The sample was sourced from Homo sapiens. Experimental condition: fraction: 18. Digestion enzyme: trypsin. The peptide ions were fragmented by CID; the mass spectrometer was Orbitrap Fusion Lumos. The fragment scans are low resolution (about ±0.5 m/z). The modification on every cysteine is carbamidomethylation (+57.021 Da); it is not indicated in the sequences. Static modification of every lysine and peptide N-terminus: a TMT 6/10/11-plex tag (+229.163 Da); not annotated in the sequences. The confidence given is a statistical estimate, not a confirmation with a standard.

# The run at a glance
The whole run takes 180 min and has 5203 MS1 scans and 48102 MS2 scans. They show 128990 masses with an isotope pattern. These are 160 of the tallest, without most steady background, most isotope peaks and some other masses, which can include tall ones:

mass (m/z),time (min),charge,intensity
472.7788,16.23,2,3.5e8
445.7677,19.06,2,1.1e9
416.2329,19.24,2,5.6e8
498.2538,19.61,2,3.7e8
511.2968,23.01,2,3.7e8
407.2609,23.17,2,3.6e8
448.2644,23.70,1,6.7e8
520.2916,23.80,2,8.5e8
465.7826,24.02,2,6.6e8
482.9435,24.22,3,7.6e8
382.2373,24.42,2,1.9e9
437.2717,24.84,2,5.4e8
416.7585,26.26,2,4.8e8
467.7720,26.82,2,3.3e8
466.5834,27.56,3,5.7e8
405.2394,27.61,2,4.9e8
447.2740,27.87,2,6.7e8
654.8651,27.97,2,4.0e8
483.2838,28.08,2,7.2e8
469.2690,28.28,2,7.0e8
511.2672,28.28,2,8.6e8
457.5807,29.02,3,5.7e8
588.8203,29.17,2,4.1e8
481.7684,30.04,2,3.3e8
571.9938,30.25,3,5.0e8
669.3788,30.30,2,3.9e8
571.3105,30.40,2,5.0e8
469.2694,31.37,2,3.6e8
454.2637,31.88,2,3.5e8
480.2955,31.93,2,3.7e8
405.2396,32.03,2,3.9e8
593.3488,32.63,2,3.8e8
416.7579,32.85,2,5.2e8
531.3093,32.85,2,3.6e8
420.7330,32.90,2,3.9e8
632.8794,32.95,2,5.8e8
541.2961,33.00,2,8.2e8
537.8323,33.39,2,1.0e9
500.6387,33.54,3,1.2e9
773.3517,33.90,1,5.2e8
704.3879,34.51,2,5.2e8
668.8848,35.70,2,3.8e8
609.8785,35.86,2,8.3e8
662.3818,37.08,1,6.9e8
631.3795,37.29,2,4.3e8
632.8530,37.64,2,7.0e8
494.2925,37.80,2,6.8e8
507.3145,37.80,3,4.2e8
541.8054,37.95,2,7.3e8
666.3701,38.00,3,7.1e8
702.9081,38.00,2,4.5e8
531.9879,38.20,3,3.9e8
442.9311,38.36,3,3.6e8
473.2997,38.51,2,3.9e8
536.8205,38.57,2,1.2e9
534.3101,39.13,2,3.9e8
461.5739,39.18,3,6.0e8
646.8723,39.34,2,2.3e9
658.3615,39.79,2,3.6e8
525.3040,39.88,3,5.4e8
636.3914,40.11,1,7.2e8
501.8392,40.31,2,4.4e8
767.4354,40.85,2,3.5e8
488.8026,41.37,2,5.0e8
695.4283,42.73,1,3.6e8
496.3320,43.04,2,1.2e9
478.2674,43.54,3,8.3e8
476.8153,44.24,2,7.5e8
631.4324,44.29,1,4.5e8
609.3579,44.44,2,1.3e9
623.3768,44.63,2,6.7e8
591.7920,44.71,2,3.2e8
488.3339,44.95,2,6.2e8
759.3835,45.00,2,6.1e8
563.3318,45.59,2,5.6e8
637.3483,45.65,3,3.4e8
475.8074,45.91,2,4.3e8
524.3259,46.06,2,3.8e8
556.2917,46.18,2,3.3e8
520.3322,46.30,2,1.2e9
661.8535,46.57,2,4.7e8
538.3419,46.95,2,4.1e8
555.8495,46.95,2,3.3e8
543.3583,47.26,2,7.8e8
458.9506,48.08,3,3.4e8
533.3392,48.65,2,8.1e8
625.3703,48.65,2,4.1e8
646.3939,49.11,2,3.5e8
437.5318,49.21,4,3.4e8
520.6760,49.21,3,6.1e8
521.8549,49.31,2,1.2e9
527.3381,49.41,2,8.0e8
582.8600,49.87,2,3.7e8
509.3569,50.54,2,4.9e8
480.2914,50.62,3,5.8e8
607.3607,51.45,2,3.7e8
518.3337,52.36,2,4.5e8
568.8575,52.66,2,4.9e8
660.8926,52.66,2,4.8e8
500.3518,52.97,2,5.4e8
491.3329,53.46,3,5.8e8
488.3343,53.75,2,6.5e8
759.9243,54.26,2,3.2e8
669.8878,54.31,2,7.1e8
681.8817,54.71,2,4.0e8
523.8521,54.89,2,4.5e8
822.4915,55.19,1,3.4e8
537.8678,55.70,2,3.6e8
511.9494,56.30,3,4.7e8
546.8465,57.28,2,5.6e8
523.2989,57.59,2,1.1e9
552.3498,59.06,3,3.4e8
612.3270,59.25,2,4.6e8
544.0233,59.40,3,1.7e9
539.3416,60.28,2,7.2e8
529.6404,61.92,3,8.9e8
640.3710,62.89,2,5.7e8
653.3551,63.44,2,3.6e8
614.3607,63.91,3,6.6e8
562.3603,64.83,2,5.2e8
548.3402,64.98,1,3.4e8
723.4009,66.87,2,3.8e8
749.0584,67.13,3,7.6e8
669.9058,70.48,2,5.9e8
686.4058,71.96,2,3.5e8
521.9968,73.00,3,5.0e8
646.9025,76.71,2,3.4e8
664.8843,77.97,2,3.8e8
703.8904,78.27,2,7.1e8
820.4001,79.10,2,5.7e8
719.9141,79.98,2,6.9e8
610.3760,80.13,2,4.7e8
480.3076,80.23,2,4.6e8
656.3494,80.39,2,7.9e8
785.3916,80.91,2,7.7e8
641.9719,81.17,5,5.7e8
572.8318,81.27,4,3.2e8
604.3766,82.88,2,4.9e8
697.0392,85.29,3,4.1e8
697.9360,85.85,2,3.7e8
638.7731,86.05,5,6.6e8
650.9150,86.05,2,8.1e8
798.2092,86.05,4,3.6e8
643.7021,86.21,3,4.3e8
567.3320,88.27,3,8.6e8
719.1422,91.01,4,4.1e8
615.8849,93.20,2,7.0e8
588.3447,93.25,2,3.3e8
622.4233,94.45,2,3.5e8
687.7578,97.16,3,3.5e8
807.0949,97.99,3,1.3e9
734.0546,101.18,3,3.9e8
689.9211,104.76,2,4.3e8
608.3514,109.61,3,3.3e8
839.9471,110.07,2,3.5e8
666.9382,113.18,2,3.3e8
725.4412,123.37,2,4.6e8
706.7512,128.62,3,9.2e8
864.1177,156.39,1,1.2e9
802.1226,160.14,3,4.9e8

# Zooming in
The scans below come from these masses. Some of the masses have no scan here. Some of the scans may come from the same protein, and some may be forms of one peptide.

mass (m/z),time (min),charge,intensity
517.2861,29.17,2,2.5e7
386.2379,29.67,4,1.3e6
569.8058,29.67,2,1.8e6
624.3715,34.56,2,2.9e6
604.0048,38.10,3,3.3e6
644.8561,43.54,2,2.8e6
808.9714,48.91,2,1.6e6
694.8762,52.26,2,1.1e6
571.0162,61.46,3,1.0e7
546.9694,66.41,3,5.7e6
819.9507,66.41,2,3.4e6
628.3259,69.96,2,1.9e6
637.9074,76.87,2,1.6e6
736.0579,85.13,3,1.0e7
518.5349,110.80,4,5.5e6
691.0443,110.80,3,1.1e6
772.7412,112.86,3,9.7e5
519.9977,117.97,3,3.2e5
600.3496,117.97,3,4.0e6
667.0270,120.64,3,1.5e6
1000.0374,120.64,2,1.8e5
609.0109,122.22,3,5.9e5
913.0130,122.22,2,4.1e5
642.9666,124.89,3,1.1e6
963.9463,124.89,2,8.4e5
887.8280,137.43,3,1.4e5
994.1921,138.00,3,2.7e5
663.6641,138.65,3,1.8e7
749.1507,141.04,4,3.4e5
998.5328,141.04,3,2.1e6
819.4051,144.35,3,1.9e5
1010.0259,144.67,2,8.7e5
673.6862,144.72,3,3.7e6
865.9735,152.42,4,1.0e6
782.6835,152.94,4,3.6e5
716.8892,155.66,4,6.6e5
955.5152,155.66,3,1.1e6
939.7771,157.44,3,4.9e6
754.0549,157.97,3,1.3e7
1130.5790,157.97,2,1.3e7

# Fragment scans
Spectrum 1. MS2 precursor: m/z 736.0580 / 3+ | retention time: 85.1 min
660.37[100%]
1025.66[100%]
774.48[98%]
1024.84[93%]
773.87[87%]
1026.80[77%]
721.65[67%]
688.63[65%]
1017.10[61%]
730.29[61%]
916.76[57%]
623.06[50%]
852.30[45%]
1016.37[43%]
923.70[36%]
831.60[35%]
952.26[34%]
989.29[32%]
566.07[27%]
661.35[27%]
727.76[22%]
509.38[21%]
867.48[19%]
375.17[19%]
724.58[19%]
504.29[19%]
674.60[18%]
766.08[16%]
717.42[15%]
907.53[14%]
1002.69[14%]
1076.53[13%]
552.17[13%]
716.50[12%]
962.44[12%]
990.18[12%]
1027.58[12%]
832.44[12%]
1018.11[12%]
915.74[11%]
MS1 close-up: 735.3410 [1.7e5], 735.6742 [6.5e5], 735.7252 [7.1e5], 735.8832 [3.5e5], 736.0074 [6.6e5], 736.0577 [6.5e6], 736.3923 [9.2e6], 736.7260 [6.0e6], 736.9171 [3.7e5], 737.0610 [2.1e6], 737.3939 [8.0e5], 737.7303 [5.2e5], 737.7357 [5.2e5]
Labelled peaks: 375.17 = y3, 504.29 = y4, 730.29 = y6, 962.44 = y8, 1076.53 = y9, 773.87 = y11++, 831.60 = y12++, 923.70 = y14++, 660.37 = b4, 509.38 = b5++, 566.07 = b6++, 623.06 = b7++, 688.63 = b8++, 852.30 = b11++, 916.76 = b12++, 952.26 = b13++, 1016.37 = b14++, 907.53 = b12-H2O++, 661.35 = b4 isotope
Peptide matches:
1. MLADKLNMTPEEAER - 99%

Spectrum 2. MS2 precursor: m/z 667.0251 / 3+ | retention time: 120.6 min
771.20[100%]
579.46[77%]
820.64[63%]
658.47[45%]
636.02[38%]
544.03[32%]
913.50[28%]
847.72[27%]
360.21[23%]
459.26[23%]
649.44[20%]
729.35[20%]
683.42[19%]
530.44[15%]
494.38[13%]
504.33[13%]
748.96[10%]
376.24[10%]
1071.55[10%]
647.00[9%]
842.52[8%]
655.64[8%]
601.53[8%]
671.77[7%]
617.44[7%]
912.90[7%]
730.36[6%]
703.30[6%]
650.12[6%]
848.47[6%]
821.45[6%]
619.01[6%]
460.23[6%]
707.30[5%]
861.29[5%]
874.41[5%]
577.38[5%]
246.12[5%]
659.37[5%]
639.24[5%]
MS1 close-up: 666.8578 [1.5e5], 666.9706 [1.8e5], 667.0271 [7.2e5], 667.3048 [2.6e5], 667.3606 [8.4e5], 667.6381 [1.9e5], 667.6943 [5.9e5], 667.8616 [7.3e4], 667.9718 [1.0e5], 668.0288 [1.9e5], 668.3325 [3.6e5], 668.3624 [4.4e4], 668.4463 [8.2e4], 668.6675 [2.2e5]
Labelled peaks: 246.12 = y2, 360.21 = y3, 459.26 = y4, 530.44 = y5, 658.47 = y6, 729.35 = y7, 842.52 = y8, 913.50 = y9, 874.41 = b6, 494.38 = b7++, 544.03 = b8++, 579.46 = b9++, 636.02 = b10++, 771.20 = b13++, 820.64 = b14++, 912.90 = b16++, 619.01 = y12-H2O++, 659.37 = y6 isotope, 730.36 = y7 isotope
Peptide matches:
1. EEDAAELVALAQAVNAR - 99%

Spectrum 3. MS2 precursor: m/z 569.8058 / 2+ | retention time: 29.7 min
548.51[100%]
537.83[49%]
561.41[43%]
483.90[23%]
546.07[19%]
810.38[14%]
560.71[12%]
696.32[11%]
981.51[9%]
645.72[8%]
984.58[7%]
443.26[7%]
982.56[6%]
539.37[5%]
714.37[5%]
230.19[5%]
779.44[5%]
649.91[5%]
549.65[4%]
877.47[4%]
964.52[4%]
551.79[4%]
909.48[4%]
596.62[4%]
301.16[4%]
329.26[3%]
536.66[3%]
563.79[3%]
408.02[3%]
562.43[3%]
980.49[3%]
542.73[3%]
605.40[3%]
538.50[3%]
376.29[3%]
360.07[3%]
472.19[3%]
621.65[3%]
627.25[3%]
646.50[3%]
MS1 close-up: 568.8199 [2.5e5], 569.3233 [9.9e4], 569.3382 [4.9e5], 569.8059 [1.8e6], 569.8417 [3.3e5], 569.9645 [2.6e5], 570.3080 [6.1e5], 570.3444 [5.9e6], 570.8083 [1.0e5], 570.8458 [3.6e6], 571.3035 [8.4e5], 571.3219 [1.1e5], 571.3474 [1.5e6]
Labelled peaks: 696.32 = y6, 810.38 = y7, 329.26 = b1, 443.26 = b2, 627.25 = b4, 714.37 = b5, 877.47 = b6, 964.52 = b7, 301.16 = a1, 560.71 = p-H2O++
Peptide matches:
1. VNPSSYSR - 99%

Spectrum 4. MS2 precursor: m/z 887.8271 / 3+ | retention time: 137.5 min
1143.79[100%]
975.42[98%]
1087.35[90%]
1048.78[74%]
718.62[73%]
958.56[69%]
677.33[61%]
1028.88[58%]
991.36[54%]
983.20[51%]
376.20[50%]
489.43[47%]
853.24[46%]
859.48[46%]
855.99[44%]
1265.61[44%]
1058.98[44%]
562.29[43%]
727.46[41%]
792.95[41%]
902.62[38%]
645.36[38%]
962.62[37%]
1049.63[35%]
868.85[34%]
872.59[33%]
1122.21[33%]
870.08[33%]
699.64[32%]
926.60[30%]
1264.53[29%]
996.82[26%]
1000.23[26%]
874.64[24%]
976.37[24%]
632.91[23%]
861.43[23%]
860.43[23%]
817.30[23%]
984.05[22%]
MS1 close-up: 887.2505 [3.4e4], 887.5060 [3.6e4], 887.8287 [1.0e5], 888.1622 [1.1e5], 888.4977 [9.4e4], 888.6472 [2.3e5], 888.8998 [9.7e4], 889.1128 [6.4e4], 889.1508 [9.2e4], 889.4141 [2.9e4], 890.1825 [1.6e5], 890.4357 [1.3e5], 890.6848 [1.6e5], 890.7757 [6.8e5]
Labelled peaks: 376.20 = y1, 489.43 = y2, 645.36 = y4, 859.48 = y6, 958.56 = y7, 699.64 = y11++, 1264.53 = b9, 632.91 = b9++, 1087.35 = b18++, 1143.79 = b19++, 1000.23 = b16-H2O++, 860.43 = y6 isotope
Peptide matches:
1. AVGLCENQYPDINVITGVLK - 90%

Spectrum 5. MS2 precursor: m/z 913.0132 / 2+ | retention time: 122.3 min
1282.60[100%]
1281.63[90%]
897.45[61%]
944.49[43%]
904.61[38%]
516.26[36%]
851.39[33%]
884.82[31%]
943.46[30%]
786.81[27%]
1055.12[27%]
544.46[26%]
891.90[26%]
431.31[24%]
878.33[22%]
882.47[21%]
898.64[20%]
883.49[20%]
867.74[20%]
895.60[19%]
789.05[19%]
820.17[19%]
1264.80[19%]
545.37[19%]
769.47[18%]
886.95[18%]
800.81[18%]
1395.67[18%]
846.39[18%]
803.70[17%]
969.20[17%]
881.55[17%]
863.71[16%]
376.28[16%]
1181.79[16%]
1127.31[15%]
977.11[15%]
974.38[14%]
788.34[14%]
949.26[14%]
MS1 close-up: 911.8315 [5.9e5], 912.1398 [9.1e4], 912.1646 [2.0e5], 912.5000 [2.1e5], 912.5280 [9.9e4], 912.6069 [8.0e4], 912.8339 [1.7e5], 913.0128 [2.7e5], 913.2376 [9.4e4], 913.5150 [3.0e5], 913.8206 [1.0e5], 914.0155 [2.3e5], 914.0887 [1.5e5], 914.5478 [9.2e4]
Labelled peaks: 846.39 = y7, 943.46 = y8, 1281.63 = y11, 431.31 = b2, 544.46 = b3, 769.47 = b5, 882.47 = b6, 516.26 = a3
Peptide matches:
1. NSLPQIPMLNLEAR - 90%

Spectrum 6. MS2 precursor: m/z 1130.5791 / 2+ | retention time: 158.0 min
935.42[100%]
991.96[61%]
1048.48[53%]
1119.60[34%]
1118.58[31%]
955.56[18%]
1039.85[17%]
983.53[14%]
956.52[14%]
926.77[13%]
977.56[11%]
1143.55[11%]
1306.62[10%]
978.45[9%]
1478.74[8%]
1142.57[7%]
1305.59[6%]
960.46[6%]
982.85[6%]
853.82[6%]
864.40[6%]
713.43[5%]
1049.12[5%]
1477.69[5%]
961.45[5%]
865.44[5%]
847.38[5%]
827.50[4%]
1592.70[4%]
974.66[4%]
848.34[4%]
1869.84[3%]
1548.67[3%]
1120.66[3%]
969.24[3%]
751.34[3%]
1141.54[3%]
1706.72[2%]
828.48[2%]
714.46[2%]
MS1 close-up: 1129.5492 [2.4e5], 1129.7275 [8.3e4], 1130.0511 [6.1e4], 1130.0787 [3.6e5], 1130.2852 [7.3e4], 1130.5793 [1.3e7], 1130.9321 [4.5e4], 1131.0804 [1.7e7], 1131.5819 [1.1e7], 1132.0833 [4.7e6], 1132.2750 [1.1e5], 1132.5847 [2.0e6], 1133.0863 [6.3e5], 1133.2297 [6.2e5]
Labelled peaks: 1142.57 = y9, 1305.59 = y10, 713.43 = b4, 827.50 = b5, 955.56 = b6, 1118.58 = b7, 1477.69 = b10, 714.46 = b4 isotope, 828.48 = b5 isotope, 956.52 = b6 isotope
Peptide matches:
1. LEQLNQYPDFNNYLIF - 90%

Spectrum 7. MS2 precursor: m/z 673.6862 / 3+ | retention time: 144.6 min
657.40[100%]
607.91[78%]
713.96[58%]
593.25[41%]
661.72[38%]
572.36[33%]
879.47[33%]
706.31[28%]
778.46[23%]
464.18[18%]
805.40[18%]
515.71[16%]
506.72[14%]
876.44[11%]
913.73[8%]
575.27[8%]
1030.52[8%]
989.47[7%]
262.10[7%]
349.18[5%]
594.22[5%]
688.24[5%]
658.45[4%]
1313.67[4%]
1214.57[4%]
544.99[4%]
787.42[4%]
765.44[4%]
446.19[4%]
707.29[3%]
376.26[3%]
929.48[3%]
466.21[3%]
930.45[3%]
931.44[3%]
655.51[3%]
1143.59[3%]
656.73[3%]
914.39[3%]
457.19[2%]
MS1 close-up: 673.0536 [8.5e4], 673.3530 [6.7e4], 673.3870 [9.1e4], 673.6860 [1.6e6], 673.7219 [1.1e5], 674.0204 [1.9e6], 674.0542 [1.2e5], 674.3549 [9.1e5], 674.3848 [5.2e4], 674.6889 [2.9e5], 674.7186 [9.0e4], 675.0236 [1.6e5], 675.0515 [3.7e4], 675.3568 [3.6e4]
Labelled peaks: 262.10 = y2, 349.18 = y3, 464.18 = y4, 593.25 = y5, 706.31 = y6, 805.40 = y7, 876.44 = y8, 989.47 = y9, 544.99 = y10++, 931.44 = b6, 466.21 = b6++, 1030.52 = b7, 515.71 = b7++, 1143.59 = b8, 572.36 = b8++, 1214.57 = b9, 607.91 = b9++, 1313.67 = b10, 657.40 = b10++, 713.96 = b11++, 778.46 = b12++, 879.47 = b14++, 575.27 = y5-H2O, 688.24 = y6-H2O, 787.42 = y7-H2O, 594.22 = y5 isotope, 707.29 = y6 isotope
Peptide matches:
1. EDQLDTVLAVLEDSSR - 99%

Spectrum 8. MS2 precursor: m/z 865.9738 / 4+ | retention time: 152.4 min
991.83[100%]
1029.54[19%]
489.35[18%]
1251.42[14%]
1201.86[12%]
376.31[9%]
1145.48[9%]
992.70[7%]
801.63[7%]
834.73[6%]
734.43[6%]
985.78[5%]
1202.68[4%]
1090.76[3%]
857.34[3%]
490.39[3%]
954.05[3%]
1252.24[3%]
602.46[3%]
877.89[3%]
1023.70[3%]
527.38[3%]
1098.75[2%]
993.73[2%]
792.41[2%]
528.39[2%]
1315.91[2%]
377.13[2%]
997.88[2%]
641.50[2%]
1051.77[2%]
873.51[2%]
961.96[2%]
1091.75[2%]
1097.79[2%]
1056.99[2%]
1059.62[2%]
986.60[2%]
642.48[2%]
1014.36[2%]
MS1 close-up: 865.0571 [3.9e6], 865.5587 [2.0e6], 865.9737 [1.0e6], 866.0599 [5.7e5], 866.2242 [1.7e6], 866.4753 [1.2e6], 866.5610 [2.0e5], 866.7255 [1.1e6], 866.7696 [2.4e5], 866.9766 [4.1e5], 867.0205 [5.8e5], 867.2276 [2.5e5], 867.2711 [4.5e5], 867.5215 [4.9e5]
Labelled peaks: 376.31 = y1, 489.35 = y2, 602.46 = y3, 1059.62 = y7, 734.43 = y11++, 873.51 = b7, 961.96 = b17++, 1145.48 = b21++, 1201.86 = b22++, 1251.42 = b23++, 1315.91 = b24++, 991.83 = b27+++, 377.13 = y1 isotope, 490.39 = y2 isotope
Peptide matches:
1. ALTTGSLPTFIDAGSNFASHAIVEDNLIK - 90%

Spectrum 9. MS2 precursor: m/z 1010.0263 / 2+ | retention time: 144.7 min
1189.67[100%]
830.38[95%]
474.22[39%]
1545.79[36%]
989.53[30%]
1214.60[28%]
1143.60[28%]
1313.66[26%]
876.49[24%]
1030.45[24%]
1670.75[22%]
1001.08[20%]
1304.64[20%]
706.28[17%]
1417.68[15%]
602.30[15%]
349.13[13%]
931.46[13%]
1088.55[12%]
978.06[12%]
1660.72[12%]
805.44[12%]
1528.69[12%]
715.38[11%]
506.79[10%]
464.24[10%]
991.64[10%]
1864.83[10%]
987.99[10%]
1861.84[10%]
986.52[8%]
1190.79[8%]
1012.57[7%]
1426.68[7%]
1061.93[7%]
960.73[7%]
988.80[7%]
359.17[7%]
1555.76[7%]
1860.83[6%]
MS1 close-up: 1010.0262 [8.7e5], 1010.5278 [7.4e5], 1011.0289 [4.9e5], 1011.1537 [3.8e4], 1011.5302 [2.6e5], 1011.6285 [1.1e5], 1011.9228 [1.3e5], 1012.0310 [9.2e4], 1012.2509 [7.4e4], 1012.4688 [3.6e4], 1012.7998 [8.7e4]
Same neutral mass as scan 7, in a different charge state and at about the same time. Recurring here: that scan's b9, b10, y3, y4, y6, y7, y8 and y9.
Labelled peaks: 349.13 = y3, 464.24 = y4, 706.28 = y6, 805.44 = y7, 876.49 = y8, 989.53 = y9, 1088.55 = y10, 1189.67 = y11, 1304.64 = y12, 1417.68 = y13, 1545.79 = y14, 1660.72 = y15, 359.17 = b1, 474.22 = b2, 602.30 = b3, 715.38 = b4, 830.38 = b5, 931.46 = b6, 1030.45 = b7, 1143.60 = b8, 1214.60 = b9, 1313.66 = b10, 1426.68 = b11, 1555.76 = b12, 1670.75 = b13, 1528.69 = y14-NH3, 1012.57 = b7-H2O, 1001.08 = p-H2O++, 1190.79 = y11 isotope
Peptide matches:
1. EDQLDTVLAVLEDSSR - 99%

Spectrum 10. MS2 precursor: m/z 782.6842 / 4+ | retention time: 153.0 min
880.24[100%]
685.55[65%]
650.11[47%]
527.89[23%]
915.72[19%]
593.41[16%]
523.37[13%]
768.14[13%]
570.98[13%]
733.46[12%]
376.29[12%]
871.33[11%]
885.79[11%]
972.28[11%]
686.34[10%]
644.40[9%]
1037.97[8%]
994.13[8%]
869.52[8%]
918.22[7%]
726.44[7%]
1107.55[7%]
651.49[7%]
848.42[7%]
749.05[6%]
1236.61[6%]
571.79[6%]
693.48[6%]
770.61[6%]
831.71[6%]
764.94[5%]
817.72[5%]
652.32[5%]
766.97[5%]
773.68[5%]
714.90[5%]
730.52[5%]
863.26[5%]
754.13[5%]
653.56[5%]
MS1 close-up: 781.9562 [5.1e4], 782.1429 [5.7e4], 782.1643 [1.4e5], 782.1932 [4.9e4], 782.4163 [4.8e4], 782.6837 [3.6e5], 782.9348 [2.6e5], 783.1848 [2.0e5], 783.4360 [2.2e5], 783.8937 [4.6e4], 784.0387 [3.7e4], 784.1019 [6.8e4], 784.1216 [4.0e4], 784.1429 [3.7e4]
Labelled peaks: 376.29 = y1, 523.37 = y2, 831.71 = y13++, 880.24 = y14++, 915.72 = y15++, 972.28 = y16++, 1037.97 = y17++, 644.40 = b4, 869.52 = b7, 527.89 = b9++, 593.41 = b10++, 650.11 = b11++, 685.55 = b12++, 871.33 = y14-H2O++ or y14-NH3++
Peptide matches:
1. STLLPGANAMLAPPEGQTVLDGLEFK - 90%

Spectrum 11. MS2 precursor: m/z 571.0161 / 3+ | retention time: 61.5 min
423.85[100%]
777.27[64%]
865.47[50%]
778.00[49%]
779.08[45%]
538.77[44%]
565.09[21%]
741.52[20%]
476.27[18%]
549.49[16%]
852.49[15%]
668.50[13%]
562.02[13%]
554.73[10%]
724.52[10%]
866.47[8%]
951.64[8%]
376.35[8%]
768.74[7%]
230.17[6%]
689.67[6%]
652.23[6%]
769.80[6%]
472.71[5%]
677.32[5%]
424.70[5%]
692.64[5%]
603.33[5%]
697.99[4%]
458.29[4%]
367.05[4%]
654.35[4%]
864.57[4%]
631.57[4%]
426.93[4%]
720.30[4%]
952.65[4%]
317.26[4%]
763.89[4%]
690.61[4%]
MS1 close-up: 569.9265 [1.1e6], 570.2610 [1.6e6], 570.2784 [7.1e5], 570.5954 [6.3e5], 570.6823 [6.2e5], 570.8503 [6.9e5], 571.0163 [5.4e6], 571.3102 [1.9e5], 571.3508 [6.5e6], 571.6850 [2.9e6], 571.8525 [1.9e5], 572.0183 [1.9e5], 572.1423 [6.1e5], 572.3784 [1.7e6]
Labelled peaks: 376.35 = y1, 423.85 = y3++, 554.73 = y5++, 697.99 = y8++, 317.26 = b1, 603.33 = b4, 865.47 = b6, 668.50 = b8++, 565.09 = p-H2O+++, 866.47 = b6 isotope
Peptide matches:
1. SQSAFDLKK - 75%

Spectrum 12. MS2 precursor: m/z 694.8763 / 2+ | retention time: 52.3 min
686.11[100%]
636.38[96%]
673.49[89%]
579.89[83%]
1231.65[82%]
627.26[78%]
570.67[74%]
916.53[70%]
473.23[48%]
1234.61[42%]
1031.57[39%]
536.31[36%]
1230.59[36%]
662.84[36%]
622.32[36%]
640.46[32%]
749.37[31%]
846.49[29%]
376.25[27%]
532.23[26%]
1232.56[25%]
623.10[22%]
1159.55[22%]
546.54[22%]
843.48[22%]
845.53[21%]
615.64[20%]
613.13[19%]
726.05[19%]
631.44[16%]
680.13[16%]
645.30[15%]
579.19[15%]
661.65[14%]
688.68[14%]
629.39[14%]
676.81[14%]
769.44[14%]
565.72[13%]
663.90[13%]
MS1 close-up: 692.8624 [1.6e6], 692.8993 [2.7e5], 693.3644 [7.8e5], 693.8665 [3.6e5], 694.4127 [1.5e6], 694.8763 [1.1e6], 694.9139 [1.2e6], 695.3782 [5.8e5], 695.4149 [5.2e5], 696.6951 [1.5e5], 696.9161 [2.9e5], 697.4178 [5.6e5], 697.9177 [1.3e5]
Labelled peaks: 376.25 = y1, 640.46 = y3, 769.44 = y4, 916.53 = y5, 1031.57 = y6, 473.23 = b2, 749.37 = b4, 686.11 = p-H2O++
Peptide matches:
1. QDFEYTK - 99%

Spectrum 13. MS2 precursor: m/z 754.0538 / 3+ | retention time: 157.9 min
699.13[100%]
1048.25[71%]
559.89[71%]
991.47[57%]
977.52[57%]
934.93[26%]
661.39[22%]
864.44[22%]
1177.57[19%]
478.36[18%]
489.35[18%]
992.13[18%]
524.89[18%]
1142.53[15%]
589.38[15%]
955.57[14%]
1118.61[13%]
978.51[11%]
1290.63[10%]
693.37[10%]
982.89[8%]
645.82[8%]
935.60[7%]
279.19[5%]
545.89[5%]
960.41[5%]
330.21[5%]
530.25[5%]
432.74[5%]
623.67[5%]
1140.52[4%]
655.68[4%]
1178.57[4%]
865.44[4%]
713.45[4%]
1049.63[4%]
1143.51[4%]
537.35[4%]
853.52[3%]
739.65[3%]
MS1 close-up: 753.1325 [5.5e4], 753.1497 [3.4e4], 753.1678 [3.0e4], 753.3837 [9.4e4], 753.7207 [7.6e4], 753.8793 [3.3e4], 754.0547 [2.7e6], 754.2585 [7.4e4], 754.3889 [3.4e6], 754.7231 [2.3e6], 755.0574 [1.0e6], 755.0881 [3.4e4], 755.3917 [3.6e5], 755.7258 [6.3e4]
The same neutral mass as scan 6, in a different charge state and at about the same time. Recurring here: scan 6's b4, b6, b7 and y9.
Labelled peaks: 279.19 = y2, 1142.53 = y9, 713.45 = b4, 955.57 = b6, 478.36 = b6++, 1118.61 = b7, 559.89 = b7++, 739.65 = b10++, 853.52 = b12++, 934.93 = b13++, 991.47 = b14++, 1048.25 = b15++, 537.35 = y4-H2O, 1143.51 = y9 isotope
Peptide matches:
1. LEQLNQYPDFNNYLIF - 90%

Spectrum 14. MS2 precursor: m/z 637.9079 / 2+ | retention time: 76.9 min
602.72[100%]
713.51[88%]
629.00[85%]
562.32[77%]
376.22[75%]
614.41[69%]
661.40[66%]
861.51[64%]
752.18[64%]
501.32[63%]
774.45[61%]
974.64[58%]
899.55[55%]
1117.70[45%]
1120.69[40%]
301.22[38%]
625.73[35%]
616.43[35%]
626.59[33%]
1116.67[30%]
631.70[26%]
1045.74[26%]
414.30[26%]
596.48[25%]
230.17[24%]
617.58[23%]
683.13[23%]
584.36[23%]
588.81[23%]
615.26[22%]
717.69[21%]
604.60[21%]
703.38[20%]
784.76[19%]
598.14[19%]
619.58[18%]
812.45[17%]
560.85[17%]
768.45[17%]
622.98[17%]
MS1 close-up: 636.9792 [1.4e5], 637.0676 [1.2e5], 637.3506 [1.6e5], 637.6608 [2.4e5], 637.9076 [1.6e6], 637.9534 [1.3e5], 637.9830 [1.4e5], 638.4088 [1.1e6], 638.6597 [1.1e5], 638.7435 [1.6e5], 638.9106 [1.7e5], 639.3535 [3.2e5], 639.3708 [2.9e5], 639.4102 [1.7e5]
Labelled peaks: 376.22 = y1, 774.45 = y5, 861.51 = y6, 974.64 = y7, 301.22 = b1, 414.30 = b2, 501.32 = b3, 899.55 = b7, 629.00 = p-H2O++
Peptide matches:
1. ALSVAVEK - 65%

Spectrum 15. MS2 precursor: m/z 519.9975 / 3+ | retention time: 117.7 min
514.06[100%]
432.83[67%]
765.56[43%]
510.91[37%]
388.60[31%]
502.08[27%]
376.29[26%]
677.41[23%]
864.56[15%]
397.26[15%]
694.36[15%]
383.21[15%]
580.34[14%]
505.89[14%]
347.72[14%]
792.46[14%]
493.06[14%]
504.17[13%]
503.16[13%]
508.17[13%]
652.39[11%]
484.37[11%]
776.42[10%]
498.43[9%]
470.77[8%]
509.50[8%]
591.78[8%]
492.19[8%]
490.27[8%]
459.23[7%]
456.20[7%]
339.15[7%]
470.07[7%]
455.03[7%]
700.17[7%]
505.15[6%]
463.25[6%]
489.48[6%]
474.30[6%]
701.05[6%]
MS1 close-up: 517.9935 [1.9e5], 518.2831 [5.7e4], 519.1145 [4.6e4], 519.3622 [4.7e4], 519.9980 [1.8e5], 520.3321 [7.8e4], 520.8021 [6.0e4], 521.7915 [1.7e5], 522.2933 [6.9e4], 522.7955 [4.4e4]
Labelled peaks: 376.29 = y1, 580.34 = y3, 694.36 = y4, 347.72 = y4++, 397.26 = y5++, 456.20 = b2, 652.39 = b4, 765.56 = b5, 383.21 = b5++, 864.56 = b6, 432.83 = b6++, 591.78 = b9++, 776.42 = y5-NH3, 509.50 = b8-H2O++, 514.06 = p-H2O+++
Peptide matches:
1. LIPVLVNGM(ox)K - 99%

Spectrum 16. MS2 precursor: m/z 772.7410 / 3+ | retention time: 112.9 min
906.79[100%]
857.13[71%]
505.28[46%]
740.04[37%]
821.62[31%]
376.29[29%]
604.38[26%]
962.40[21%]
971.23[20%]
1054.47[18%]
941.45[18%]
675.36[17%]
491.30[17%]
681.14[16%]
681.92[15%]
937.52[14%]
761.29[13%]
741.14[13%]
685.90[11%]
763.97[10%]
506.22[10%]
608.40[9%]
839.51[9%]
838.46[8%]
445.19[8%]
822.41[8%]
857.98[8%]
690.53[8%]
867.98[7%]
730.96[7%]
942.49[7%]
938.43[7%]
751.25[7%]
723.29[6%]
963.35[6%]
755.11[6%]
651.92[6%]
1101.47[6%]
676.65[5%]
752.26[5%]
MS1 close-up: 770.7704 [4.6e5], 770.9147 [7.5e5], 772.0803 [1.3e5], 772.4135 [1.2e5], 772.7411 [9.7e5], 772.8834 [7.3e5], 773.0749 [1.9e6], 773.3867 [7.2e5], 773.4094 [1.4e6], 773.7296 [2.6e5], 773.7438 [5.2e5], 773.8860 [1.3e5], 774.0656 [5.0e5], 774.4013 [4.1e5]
Labelled peaks: 376.29 = y1, 505.28 = y2, 604.38 = y3, 675.36 = y4, 838.46 = y5, 937.52 = y6, 751.25 = y10++, 690.53 = b10++, 740.04 = b11++, 821.62 = b12++, 857.13 = b13++, 906.79 = b14++, 971.23 = b15++, 730.96 = b11-H2O++, 962.40 = b15-H2O++ or b15-NH3++, 506.22 = y2 isotope, 938.43 = y6 isotope
Peptide matches:
1. AVTCGPWNTYVYAVEK - 90%

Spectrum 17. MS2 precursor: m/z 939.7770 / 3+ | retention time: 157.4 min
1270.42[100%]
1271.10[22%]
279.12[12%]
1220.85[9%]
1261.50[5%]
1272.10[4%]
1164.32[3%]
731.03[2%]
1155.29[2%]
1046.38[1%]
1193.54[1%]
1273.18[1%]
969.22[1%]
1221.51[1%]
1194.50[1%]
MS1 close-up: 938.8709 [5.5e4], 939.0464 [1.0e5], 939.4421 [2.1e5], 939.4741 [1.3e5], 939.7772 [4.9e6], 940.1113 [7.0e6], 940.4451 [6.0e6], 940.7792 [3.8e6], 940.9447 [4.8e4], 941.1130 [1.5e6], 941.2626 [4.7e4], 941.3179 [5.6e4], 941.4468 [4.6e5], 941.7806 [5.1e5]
Labelled peaks: 279.12 = y2, 1046.38 = b8, 1193.54 = b9, 1164.32 = b19++, 1220.85 = b20++, 1270.42 = b21++, 731.03 = b12-H2O++, 1194.50 = b9 isotope
Peptide matches:
1. VQEAACSAFATLEEEACTELVPY - 60%

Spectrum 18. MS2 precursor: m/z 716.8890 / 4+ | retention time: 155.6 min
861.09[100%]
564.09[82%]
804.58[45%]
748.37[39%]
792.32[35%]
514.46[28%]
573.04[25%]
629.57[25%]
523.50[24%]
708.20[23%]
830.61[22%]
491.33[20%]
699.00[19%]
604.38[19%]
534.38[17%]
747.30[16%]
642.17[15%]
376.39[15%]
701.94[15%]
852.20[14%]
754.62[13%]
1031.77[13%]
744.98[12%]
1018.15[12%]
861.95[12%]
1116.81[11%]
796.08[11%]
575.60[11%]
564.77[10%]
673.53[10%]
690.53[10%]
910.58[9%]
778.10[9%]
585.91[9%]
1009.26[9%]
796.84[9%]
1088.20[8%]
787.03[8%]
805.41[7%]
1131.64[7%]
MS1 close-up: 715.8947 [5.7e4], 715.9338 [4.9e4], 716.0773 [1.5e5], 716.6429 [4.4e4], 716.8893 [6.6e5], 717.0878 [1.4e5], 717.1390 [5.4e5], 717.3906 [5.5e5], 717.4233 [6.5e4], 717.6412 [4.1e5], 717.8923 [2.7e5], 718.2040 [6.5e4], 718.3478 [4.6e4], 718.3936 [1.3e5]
Labelled peaks: 376.39 = y1, 491.33 = y2, 747.30 = y11++, 804.58 = y12++, 861.09 = y13++, 910.58 = y14++, 1018.15 = y16++, 830.61 = b5, 523.50 = b7++, 573.04 = b8++, 629.57 = b9++, 604.38 = y3 or b3
Peptide matches:
1. FVQLINTVLNGDQHFM(ox)SALDK - 90%

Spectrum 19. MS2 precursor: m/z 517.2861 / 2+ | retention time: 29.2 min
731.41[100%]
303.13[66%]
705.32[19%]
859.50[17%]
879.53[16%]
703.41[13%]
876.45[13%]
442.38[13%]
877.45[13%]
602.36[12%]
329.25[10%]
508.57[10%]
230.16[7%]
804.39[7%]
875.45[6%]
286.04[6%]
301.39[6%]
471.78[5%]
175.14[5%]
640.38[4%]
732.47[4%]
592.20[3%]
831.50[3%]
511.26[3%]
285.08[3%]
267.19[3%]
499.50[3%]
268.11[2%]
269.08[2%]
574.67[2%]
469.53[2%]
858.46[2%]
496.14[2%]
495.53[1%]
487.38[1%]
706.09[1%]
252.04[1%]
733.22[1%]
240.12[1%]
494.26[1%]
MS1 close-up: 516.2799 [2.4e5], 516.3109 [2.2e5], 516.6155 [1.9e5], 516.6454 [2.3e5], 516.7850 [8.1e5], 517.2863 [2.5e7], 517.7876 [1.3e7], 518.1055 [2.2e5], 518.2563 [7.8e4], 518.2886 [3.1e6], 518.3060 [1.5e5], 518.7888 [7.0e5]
Labelled peaks: 175.14 = y1, 859.50 = b6, 831.50 = a6, 602.36 = y5 or b4, 508.57 = p-H2O++
Peptide matches:
1. AMGLQER - 25%

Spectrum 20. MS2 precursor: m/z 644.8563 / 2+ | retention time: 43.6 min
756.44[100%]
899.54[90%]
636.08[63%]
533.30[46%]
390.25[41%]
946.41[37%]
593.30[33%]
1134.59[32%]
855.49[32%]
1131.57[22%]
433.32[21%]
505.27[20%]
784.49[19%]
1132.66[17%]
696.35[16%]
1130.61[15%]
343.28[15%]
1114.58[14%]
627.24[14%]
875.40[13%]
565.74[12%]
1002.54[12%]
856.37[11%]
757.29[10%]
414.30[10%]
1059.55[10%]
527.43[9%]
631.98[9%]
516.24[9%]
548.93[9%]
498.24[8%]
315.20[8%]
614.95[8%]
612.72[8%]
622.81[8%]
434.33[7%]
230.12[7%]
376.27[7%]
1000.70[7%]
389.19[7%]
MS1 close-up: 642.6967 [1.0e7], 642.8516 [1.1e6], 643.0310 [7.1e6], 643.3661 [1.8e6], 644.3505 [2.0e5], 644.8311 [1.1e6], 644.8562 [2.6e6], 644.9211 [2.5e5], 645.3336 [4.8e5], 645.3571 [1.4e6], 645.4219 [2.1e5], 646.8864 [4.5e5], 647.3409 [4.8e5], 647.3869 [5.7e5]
Labelled peaks: 390.25 = y3, 505.27 = y4, 875.40 = y7, 946.41 = y8, 343.28 = b1, 414.30 = b2, 527.43 = b3, 784.49 = b5, 899.54 = b6, 1000.70 = b7, 1114.58 = b8, 315.20 = a1, 636.08 = p-H2O++
Peptide matches:
1. IALQEDTNR - 99%

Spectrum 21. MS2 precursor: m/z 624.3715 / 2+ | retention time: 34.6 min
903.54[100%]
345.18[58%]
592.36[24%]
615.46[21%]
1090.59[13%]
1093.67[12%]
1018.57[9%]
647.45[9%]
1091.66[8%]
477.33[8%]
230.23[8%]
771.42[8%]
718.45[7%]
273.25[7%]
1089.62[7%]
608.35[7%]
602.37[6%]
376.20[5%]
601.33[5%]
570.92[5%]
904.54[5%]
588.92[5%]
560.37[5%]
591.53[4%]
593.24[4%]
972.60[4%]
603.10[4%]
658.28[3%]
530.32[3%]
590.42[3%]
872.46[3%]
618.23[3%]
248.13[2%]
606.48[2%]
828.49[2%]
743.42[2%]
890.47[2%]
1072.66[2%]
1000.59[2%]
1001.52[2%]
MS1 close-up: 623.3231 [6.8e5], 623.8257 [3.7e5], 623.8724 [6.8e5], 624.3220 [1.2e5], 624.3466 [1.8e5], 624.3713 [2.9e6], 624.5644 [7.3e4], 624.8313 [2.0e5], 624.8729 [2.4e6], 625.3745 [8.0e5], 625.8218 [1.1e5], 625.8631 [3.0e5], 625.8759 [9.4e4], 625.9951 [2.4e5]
Labelled peaks: 376.20 = y1, 477.33 = y2, 590.42 = y3, 647.45 = y4, 718.45 = y5, 903.54 = y7, 345.18 = b1, 530.32 = b3, 601.33 = b4, 658.28 = b5, 771.42 = b6, 872.46 = b7, 828.49 = y6-H2O, 743.42 = a6, 615.46 = p-H2O++, 904.54 = y7 isotope
Peptide matches:
1. N(deam)GQAGITK - 98%

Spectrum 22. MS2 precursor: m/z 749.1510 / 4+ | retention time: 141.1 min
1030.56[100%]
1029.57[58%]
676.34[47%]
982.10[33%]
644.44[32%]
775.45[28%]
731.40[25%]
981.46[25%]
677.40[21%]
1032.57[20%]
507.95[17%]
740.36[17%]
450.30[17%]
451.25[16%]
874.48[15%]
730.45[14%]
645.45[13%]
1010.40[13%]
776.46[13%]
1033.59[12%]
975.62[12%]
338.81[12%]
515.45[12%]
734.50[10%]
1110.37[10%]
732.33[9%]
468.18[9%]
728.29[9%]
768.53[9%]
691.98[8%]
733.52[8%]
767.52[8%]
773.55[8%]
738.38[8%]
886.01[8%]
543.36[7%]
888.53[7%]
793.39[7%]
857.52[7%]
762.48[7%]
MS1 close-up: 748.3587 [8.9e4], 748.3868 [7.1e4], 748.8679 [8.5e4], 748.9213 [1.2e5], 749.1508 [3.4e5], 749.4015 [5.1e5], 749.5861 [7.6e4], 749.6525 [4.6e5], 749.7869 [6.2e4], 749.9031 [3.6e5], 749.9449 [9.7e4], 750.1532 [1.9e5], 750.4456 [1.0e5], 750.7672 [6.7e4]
Labelled peaks: 451.25 = y3, 676.34 = y5, 338.81 = y5++, 775.45 = y6, 874.48 = y7, 981.46 = y17++, 1010.40 = y18++, 543.36 = b3, 644.44 = b4, 888.53 = b6, 975.62 = b7, 1032.57 = b8, 1110.37 = b19++, 857.52 = y7-NH3, 515.45 = a3, 645.45 = b4 isotope, 677.40 = y5 isotope, 776.46 = y6 isotope, 1033.59 = b8 isotope
Peptide matches:
1. TVLTPFSGPPTSQADLDYVVPQIYR - 90%

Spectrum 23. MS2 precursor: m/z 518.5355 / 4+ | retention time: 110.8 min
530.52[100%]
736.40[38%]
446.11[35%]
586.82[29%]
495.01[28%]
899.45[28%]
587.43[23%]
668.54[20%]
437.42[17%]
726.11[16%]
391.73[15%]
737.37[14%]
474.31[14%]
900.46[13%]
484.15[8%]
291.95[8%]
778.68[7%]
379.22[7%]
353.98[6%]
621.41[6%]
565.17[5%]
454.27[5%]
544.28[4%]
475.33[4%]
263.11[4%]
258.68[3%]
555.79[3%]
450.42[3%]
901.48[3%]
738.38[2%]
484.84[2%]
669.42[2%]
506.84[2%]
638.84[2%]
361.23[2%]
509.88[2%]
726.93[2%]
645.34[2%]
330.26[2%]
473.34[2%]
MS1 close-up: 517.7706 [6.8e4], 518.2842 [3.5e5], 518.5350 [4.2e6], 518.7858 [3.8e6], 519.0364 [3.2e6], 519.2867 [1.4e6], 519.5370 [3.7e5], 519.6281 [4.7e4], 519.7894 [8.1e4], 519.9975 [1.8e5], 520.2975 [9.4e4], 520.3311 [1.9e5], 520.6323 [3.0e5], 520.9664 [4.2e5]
Labelled peaks: 379.22 = y3, 258.68 = y4++, 437.42 = y5++, 495.01 = y6++, 530.52 = y7++, 586.82 = y8++, 391.73 = y8+++, 668.54 = y9++, 446.11 = y9+++, 726.11 = y10++, 474.31 = b2, 621.41 = b3, 736.40 = b4, 899.45 = b5, 506.84 = b6++, 778.68 = b9++, 475.33 = b2 isotope, 737.37 = b4 isotope, 900.46 = b5 isotope
Peptide matches:
1. MLFDYLADKHGFR - 99%

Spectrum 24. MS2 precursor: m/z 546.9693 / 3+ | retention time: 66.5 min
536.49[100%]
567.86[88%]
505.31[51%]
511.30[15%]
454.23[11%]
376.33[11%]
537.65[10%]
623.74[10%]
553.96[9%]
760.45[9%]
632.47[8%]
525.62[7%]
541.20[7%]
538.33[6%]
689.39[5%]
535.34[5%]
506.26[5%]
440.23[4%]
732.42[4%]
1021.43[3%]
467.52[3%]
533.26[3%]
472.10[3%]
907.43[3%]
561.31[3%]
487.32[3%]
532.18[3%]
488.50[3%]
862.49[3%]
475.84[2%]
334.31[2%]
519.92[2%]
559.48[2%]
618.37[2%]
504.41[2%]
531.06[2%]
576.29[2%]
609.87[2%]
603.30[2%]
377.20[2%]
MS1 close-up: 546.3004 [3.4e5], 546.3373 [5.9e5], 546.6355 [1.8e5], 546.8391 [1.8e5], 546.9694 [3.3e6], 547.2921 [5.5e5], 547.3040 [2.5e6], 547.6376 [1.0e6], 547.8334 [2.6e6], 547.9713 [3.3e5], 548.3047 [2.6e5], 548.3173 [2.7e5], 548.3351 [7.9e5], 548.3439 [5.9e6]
Labelled peaks: 376.33 = y1, 505.31 = y2, 618.37 = y3, 732.42 = y4, 440.23 = y5++, 475.84 = y6++, 576.29 = b3, 689.39 = b4, 760.45 = b5, 907.43 = b6, 454.23 = b6++, 1021.43 = b7, 511.30 = b7++, 567.86 = b8++, 632.47 = b9++, 487.32 = y2-H2O, 862.49 = y5-NH3, 623.74 = b9-H2O++ or b9-NH3++, 377.20 = y1 isotope, 506.26 = y2 isotope
Peptide matches:
1. SQMLAM(ox)NIEK - 99%

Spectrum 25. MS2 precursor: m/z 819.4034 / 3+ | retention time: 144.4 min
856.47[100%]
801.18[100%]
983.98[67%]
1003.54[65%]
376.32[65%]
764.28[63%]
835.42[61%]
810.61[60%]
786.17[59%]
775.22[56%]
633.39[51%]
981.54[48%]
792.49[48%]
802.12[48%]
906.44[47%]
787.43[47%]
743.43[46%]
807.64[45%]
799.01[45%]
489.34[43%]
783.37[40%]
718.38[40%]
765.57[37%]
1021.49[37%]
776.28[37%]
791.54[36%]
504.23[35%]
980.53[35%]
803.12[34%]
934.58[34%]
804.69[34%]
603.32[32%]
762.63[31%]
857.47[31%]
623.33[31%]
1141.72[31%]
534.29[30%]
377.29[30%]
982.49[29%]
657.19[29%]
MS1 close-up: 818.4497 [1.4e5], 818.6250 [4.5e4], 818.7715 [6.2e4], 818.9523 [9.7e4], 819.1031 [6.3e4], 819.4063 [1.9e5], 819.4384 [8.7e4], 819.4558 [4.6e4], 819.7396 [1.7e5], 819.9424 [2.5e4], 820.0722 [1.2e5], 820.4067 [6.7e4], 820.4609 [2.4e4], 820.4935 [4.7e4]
Labelled peaks: 504.23 = y4, 633.39 = y5, 764.28 = y6, 835.42 = y7, 906.44 = y8, 1021.49 = y9, 801.18 = y13++, 743.43 = b5, 856.47 = b6, 1003.54 = b7, 623.33 = b9++, 718.38 = b10++, 1141.72 = b18++
Peptide matches:
1. LASEILM(ox)QNW(kyn)DAAMEDLTR - 90%

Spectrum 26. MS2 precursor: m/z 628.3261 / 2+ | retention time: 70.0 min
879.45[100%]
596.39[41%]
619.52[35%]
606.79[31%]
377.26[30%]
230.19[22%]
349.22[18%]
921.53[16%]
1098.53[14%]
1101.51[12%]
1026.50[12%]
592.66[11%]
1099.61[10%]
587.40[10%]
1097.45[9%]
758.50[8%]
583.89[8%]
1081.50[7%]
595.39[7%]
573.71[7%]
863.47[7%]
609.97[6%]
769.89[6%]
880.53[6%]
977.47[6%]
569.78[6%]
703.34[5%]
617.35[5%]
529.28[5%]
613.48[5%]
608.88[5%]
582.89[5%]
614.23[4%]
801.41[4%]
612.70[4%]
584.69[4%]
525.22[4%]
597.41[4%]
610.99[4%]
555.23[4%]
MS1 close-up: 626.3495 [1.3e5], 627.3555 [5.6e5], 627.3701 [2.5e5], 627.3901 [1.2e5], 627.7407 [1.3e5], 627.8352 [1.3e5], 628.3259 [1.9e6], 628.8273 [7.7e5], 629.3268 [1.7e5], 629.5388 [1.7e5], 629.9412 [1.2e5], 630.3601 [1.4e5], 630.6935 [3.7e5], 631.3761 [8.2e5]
Labelled peaks: 555.23 = y4, 879.45 = y7, 377.26 = b1, 587.40 = b3, 758.50 = b5, 921.53 = b6, 1081.50 = b7, 349.22 = a1, 619.52 = p-H2O++, 880.53 = y7 isotope
Peptide matches:
1. FPLNGYCR - 99%

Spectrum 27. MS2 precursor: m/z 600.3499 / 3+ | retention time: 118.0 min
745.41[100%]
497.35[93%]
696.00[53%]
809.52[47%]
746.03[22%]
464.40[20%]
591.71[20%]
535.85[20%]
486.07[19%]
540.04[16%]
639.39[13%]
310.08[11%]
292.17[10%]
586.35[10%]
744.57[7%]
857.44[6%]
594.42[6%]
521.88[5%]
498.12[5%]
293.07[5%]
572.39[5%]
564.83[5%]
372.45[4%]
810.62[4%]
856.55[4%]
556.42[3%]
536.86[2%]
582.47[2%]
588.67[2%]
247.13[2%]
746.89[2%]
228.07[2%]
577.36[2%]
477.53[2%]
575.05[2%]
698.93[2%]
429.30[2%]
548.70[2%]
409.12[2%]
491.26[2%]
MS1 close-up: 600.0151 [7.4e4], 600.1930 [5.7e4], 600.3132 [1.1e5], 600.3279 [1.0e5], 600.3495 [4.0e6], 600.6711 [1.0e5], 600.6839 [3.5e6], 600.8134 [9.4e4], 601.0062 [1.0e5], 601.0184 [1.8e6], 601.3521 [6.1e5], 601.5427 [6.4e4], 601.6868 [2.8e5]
Labelled peaks: -
Peptide matches: not identified

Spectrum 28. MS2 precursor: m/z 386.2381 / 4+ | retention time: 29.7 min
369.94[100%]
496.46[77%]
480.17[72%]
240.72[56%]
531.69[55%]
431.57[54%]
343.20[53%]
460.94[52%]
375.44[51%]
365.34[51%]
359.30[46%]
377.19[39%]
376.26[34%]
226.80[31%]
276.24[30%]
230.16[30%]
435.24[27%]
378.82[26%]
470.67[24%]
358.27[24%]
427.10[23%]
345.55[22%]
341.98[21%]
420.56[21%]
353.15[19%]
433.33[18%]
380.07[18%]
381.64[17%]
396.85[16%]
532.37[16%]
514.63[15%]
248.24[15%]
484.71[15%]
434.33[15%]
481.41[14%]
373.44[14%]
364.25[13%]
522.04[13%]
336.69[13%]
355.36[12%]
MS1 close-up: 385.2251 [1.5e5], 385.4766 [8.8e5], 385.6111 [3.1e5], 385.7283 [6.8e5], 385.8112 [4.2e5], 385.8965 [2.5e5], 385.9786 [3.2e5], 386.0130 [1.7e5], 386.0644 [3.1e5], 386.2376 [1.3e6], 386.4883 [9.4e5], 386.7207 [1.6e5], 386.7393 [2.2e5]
Labelled peaks: 435.24 = y3, 396.85 = y4++, 460.94 = y5++, 496.46 = y6++, 531.69 = y7++, 343.20 = b1, 480.17 = b2, 240.72 = b2++, 276.24 = b3++
Peptide matches:
1. IHAAQKPYR - 98%

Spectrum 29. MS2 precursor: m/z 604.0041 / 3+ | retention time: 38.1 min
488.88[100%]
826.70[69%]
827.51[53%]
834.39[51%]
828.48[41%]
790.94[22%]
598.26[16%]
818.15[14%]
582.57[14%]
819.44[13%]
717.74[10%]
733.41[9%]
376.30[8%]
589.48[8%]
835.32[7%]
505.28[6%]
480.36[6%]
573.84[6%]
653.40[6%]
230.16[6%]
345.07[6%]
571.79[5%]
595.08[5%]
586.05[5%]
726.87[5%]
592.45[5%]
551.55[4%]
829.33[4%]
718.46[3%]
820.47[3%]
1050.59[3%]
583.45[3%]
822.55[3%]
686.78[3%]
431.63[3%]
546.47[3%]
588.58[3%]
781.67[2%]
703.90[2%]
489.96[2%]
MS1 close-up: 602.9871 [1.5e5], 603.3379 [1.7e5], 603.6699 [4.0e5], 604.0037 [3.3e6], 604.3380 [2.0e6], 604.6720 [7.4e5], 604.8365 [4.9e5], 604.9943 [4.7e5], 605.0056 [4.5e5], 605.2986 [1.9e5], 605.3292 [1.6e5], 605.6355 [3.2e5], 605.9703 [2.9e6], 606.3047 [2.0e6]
Labelled peaks: 376.30 = y1, 488.88 = y4++, 546.47 = y5++, 733.41 = y8++, 345.07 = b1, 834.39 = b5, 717.74 = b8++, 598.26 = p-H2O+++, 835.32 = b5 isotope
Peptide matches:
1. DCTLDNKEK - 99%

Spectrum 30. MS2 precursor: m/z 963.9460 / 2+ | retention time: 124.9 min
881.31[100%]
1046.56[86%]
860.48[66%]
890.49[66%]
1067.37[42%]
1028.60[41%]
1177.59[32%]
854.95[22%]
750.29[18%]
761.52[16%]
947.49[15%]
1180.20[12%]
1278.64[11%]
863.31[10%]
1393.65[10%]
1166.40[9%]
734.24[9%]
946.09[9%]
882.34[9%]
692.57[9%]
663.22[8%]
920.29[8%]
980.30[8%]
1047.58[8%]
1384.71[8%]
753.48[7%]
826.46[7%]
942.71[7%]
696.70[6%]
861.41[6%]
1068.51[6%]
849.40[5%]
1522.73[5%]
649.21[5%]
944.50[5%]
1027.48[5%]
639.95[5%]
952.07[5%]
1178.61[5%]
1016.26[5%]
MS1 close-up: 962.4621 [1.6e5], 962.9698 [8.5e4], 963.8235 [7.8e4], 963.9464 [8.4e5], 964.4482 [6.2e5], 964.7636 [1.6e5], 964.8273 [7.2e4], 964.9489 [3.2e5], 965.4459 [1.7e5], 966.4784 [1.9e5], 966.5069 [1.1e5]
Labelled peaks: 649.21 = y6, 750.29 = y7, 881.31 = y8, 980.30 = y9, 1067.37 = y10, 1166.40 = y11, 761.52 = b5, 860.48 = b6, 947.49 = b7, 1046.56 = b8, 1177.59 = b9, 1278.64 = b10, 1393.65 = b11, 1522.73 = b12, 863.31 = y8-H2O, 1028.60 = b8-H2O, 861.41 = b6 isotope, 882.34 = y8 isotope, 1047.58 = b8 isotope, 1068.51 = y10 isotope, 1178.61 = b9 isotope
Peptide matches:
1. AMESLVSVMTDEEGAE - 99%

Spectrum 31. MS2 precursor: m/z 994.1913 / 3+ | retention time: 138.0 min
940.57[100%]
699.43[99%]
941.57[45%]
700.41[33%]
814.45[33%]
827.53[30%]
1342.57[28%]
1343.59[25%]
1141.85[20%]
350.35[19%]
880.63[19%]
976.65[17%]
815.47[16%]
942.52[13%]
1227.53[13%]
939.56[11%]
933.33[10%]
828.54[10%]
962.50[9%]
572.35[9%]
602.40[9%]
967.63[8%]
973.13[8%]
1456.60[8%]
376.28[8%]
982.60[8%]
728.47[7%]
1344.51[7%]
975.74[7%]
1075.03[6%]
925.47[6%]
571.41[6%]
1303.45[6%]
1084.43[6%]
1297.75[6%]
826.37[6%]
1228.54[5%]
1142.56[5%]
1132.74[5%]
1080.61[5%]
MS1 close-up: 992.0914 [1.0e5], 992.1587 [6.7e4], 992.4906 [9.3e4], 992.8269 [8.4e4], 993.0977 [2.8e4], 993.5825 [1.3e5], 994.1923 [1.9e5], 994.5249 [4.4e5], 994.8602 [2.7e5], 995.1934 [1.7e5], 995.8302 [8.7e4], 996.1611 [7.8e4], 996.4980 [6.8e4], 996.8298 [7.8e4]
Labelled peaks: 376.28 = y1, 602.40 = y3, 699.43 = y4, 350.35 = y4++, 814.45 = y5, 942.52 = y6, 728.47 = b5, 827.53 = b6, 940.57 = b7, 1297.75 = b10, 933.33 = b15++, 976.65 = b16++, 1141.85 = b19++, 1303.45 = b22++, 925.47 = y6-NH3, 880.63 = b14-H2O++, 967.63 = b16-H2O++, 1075.03 = b18-H2O++, 1132.74 = b19-H2O++, 700.41 = y4 isotope, 815.47 = y5 isotope, 828.54 = b6 isotope, 941.57 = b7 isotope
Peptide matches:
1. GN(deam)VQVVIPFLTESYSSSQDPPEK - 65%
2. GNVQ(deam)VVIPFLTESYSSSQDPPEK - 25%
The doubt is over which residue is modified.

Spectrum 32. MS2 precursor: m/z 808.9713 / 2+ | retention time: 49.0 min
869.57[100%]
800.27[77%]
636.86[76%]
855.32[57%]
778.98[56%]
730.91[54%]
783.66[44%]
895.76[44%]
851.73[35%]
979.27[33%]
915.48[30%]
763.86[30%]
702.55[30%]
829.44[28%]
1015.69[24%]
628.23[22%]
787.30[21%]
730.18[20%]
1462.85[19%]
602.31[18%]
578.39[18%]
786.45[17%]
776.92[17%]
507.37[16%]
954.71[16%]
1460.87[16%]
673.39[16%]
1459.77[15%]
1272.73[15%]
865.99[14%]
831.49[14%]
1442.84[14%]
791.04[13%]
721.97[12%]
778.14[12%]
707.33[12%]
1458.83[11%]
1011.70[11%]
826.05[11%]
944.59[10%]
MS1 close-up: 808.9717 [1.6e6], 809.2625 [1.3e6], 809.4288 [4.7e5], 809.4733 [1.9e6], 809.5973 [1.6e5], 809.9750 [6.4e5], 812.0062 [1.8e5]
Labelled peaks: 702.55 = y4, 831.49 = y5, 944.59 = y6, 1015.69 = y7, 1272.73 = y9, 636.86 = y9++, 602.31 = b3, 673.39 = b4, 786.45 = b5, 915.48 = b6, 1442.84 = b9, 721.97 = b9++, 800.27 = p-H2O++
Peptide matches:
1. DQEALEAVKR - 99%

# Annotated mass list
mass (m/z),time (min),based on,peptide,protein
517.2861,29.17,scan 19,AMGLQER (only a guess),"MYO9A, if the peptide is right"
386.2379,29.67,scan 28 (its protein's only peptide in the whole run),IHAAQKPYR,ZNF668 (rests on one peptide)
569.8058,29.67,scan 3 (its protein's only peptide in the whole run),VNPSSYSR,ZNF280D (rests on one peptide)
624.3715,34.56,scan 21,N(deam)GQAGITK,SMC2
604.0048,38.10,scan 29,DCTLDNKEK,PTK2B
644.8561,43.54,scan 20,IALQEDTNR,MYO9A
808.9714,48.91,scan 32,DQEALEAVKR,SMC2
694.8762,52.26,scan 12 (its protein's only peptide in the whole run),QDFEYTK,MORC4 (rests on one peptide)
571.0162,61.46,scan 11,SQSAFDLKK (uncertain),"SMC2, if the peptide is right"
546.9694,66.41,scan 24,SQMLAM(ox)NIEK,EIF3E
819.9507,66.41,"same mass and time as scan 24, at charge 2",SQMLAM(ox)NIEK,EIF3E
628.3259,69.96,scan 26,FPLNGYCR,KCTD15
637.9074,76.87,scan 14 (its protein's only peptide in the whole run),ALSVAVEK (uncertain),"GPR179, if the peptide is right (rests on one peptide)"
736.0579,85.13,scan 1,MLADKLNMTPEEAER,EIF3E
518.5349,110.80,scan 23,MLFDYLADKHGFR,EIF3E
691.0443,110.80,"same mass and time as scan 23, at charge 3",MLFDYLADKHGFR,EIF3E
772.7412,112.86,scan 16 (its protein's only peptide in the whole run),AVTCGPWNTYVYAVEK,RCCD1 (rests on one peptide)
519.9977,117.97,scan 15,LIPVLVNGM(ox)K,TNPO1
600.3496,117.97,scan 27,not assigned,-
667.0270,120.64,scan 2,EEDAAELVALAQAVNAR,UBA1
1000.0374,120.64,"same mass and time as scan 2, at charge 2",EEDAAELVALAQAVNAR,UBA1
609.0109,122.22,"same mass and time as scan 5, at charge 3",NSLPQIPMLNLEAR,PTK2B
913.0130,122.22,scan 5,NSLPQIPMLNLEAR,PTK2B
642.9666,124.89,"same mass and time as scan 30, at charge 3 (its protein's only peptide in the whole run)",AMESLVSVMTDEEGAE,DMD (or a close relative) (rests on one peptide)
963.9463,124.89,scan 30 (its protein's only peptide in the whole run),AMESLVSVMTDEEGAE,DMD (or a close relative) (rests on one peptide)
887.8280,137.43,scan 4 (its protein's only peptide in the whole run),AVGLCENQYPDINVITGVLK,SYDE2 (rests on one peptide)
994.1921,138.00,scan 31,GN(deam)VQVVIPFLTESYSSSQDPPEK (site uncertain),UBA1
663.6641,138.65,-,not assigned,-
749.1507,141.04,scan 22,TVLTPFSGPPTSQADLDYVVPQIYR,PIGO
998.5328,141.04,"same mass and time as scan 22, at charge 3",TVLTPFSGPPTSQADLDYVVPQIYR,PIGO
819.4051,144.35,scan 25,LASEILM(ox)QNW(kyn)DAAMEDLTR,EIF3E
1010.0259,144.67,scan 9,EDQLDTVLAVLEDSSR,INTS4
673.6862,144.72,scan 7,EDQLDTVLAVLEDSSR,INTS4
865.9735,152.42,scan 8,ALTTGSLPTFIDAGSNFASHAIVEDNLIK,PIGO
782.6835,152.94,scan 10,STLLPGANAMLAPPEGQTVLDGLEFK,SMC2
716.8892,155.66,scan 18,FVQLINTVLNGDQHFM(ox)SALDK,CUL2
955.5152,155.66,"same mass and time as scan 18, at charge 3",FVQLINTVLNGDQHFM(ox)SALDK,CUL2
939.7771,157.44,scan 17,VQEAACSAFATLEEEACTELVPY (uncertain),"TNPO1 (or a close relative), if the peptide is right"
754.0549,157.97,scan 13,LEQLNQYPDFNNYLIF,TNPO1
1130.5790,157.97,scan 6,LEQLNQYPDFNNYLIF,TNPO1

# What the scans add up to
- Scans 1, 23, 24 and 25: 4 peptides of Eukaryotic translation initiation factor 3 subunit E (EIF3E, P60228). These scans cover residues 112-124, 173-191, 355-369 and 415-424 of its 445 residues.
- Scans 2 and 31: 2 peptides of Ubiquitin-like modifier-activating enzyme 1 (UBA1, P22314). These scans cover residues 352-368 and 605-627 of its 1058 residues.
- Scans 5 and 29: 2 peptides of Protein-tyrosine kinase 2-beta (PTK2B, Q14289). These scans cover residues 374-387 and 462-470 of its 1009 residues.
- Scans 6, 13 and 15: 2 peptides of Transportin-1 (TNPO1, Q92973). These scans cover residues 45-60 and 308-317 of its 898 residues. Scan 17 may belong here too.
- Scans 8 and 22: 2 peptides of GPI ethanolamine phosphate transferase 3, catalytic subunit (PIGO, Q8TEQ8). These scans cover residues 137-165 and 778-802 of its 1089 residues.
- Scans 10, 21 and 32: 3 peptides of Structural maintenance of chromosomes protein 2 (SMC2, O95347). These scans cover residues 69-76, 447-456 and 1046-1071 of its 1197 residues. Scan 11 may belong here too.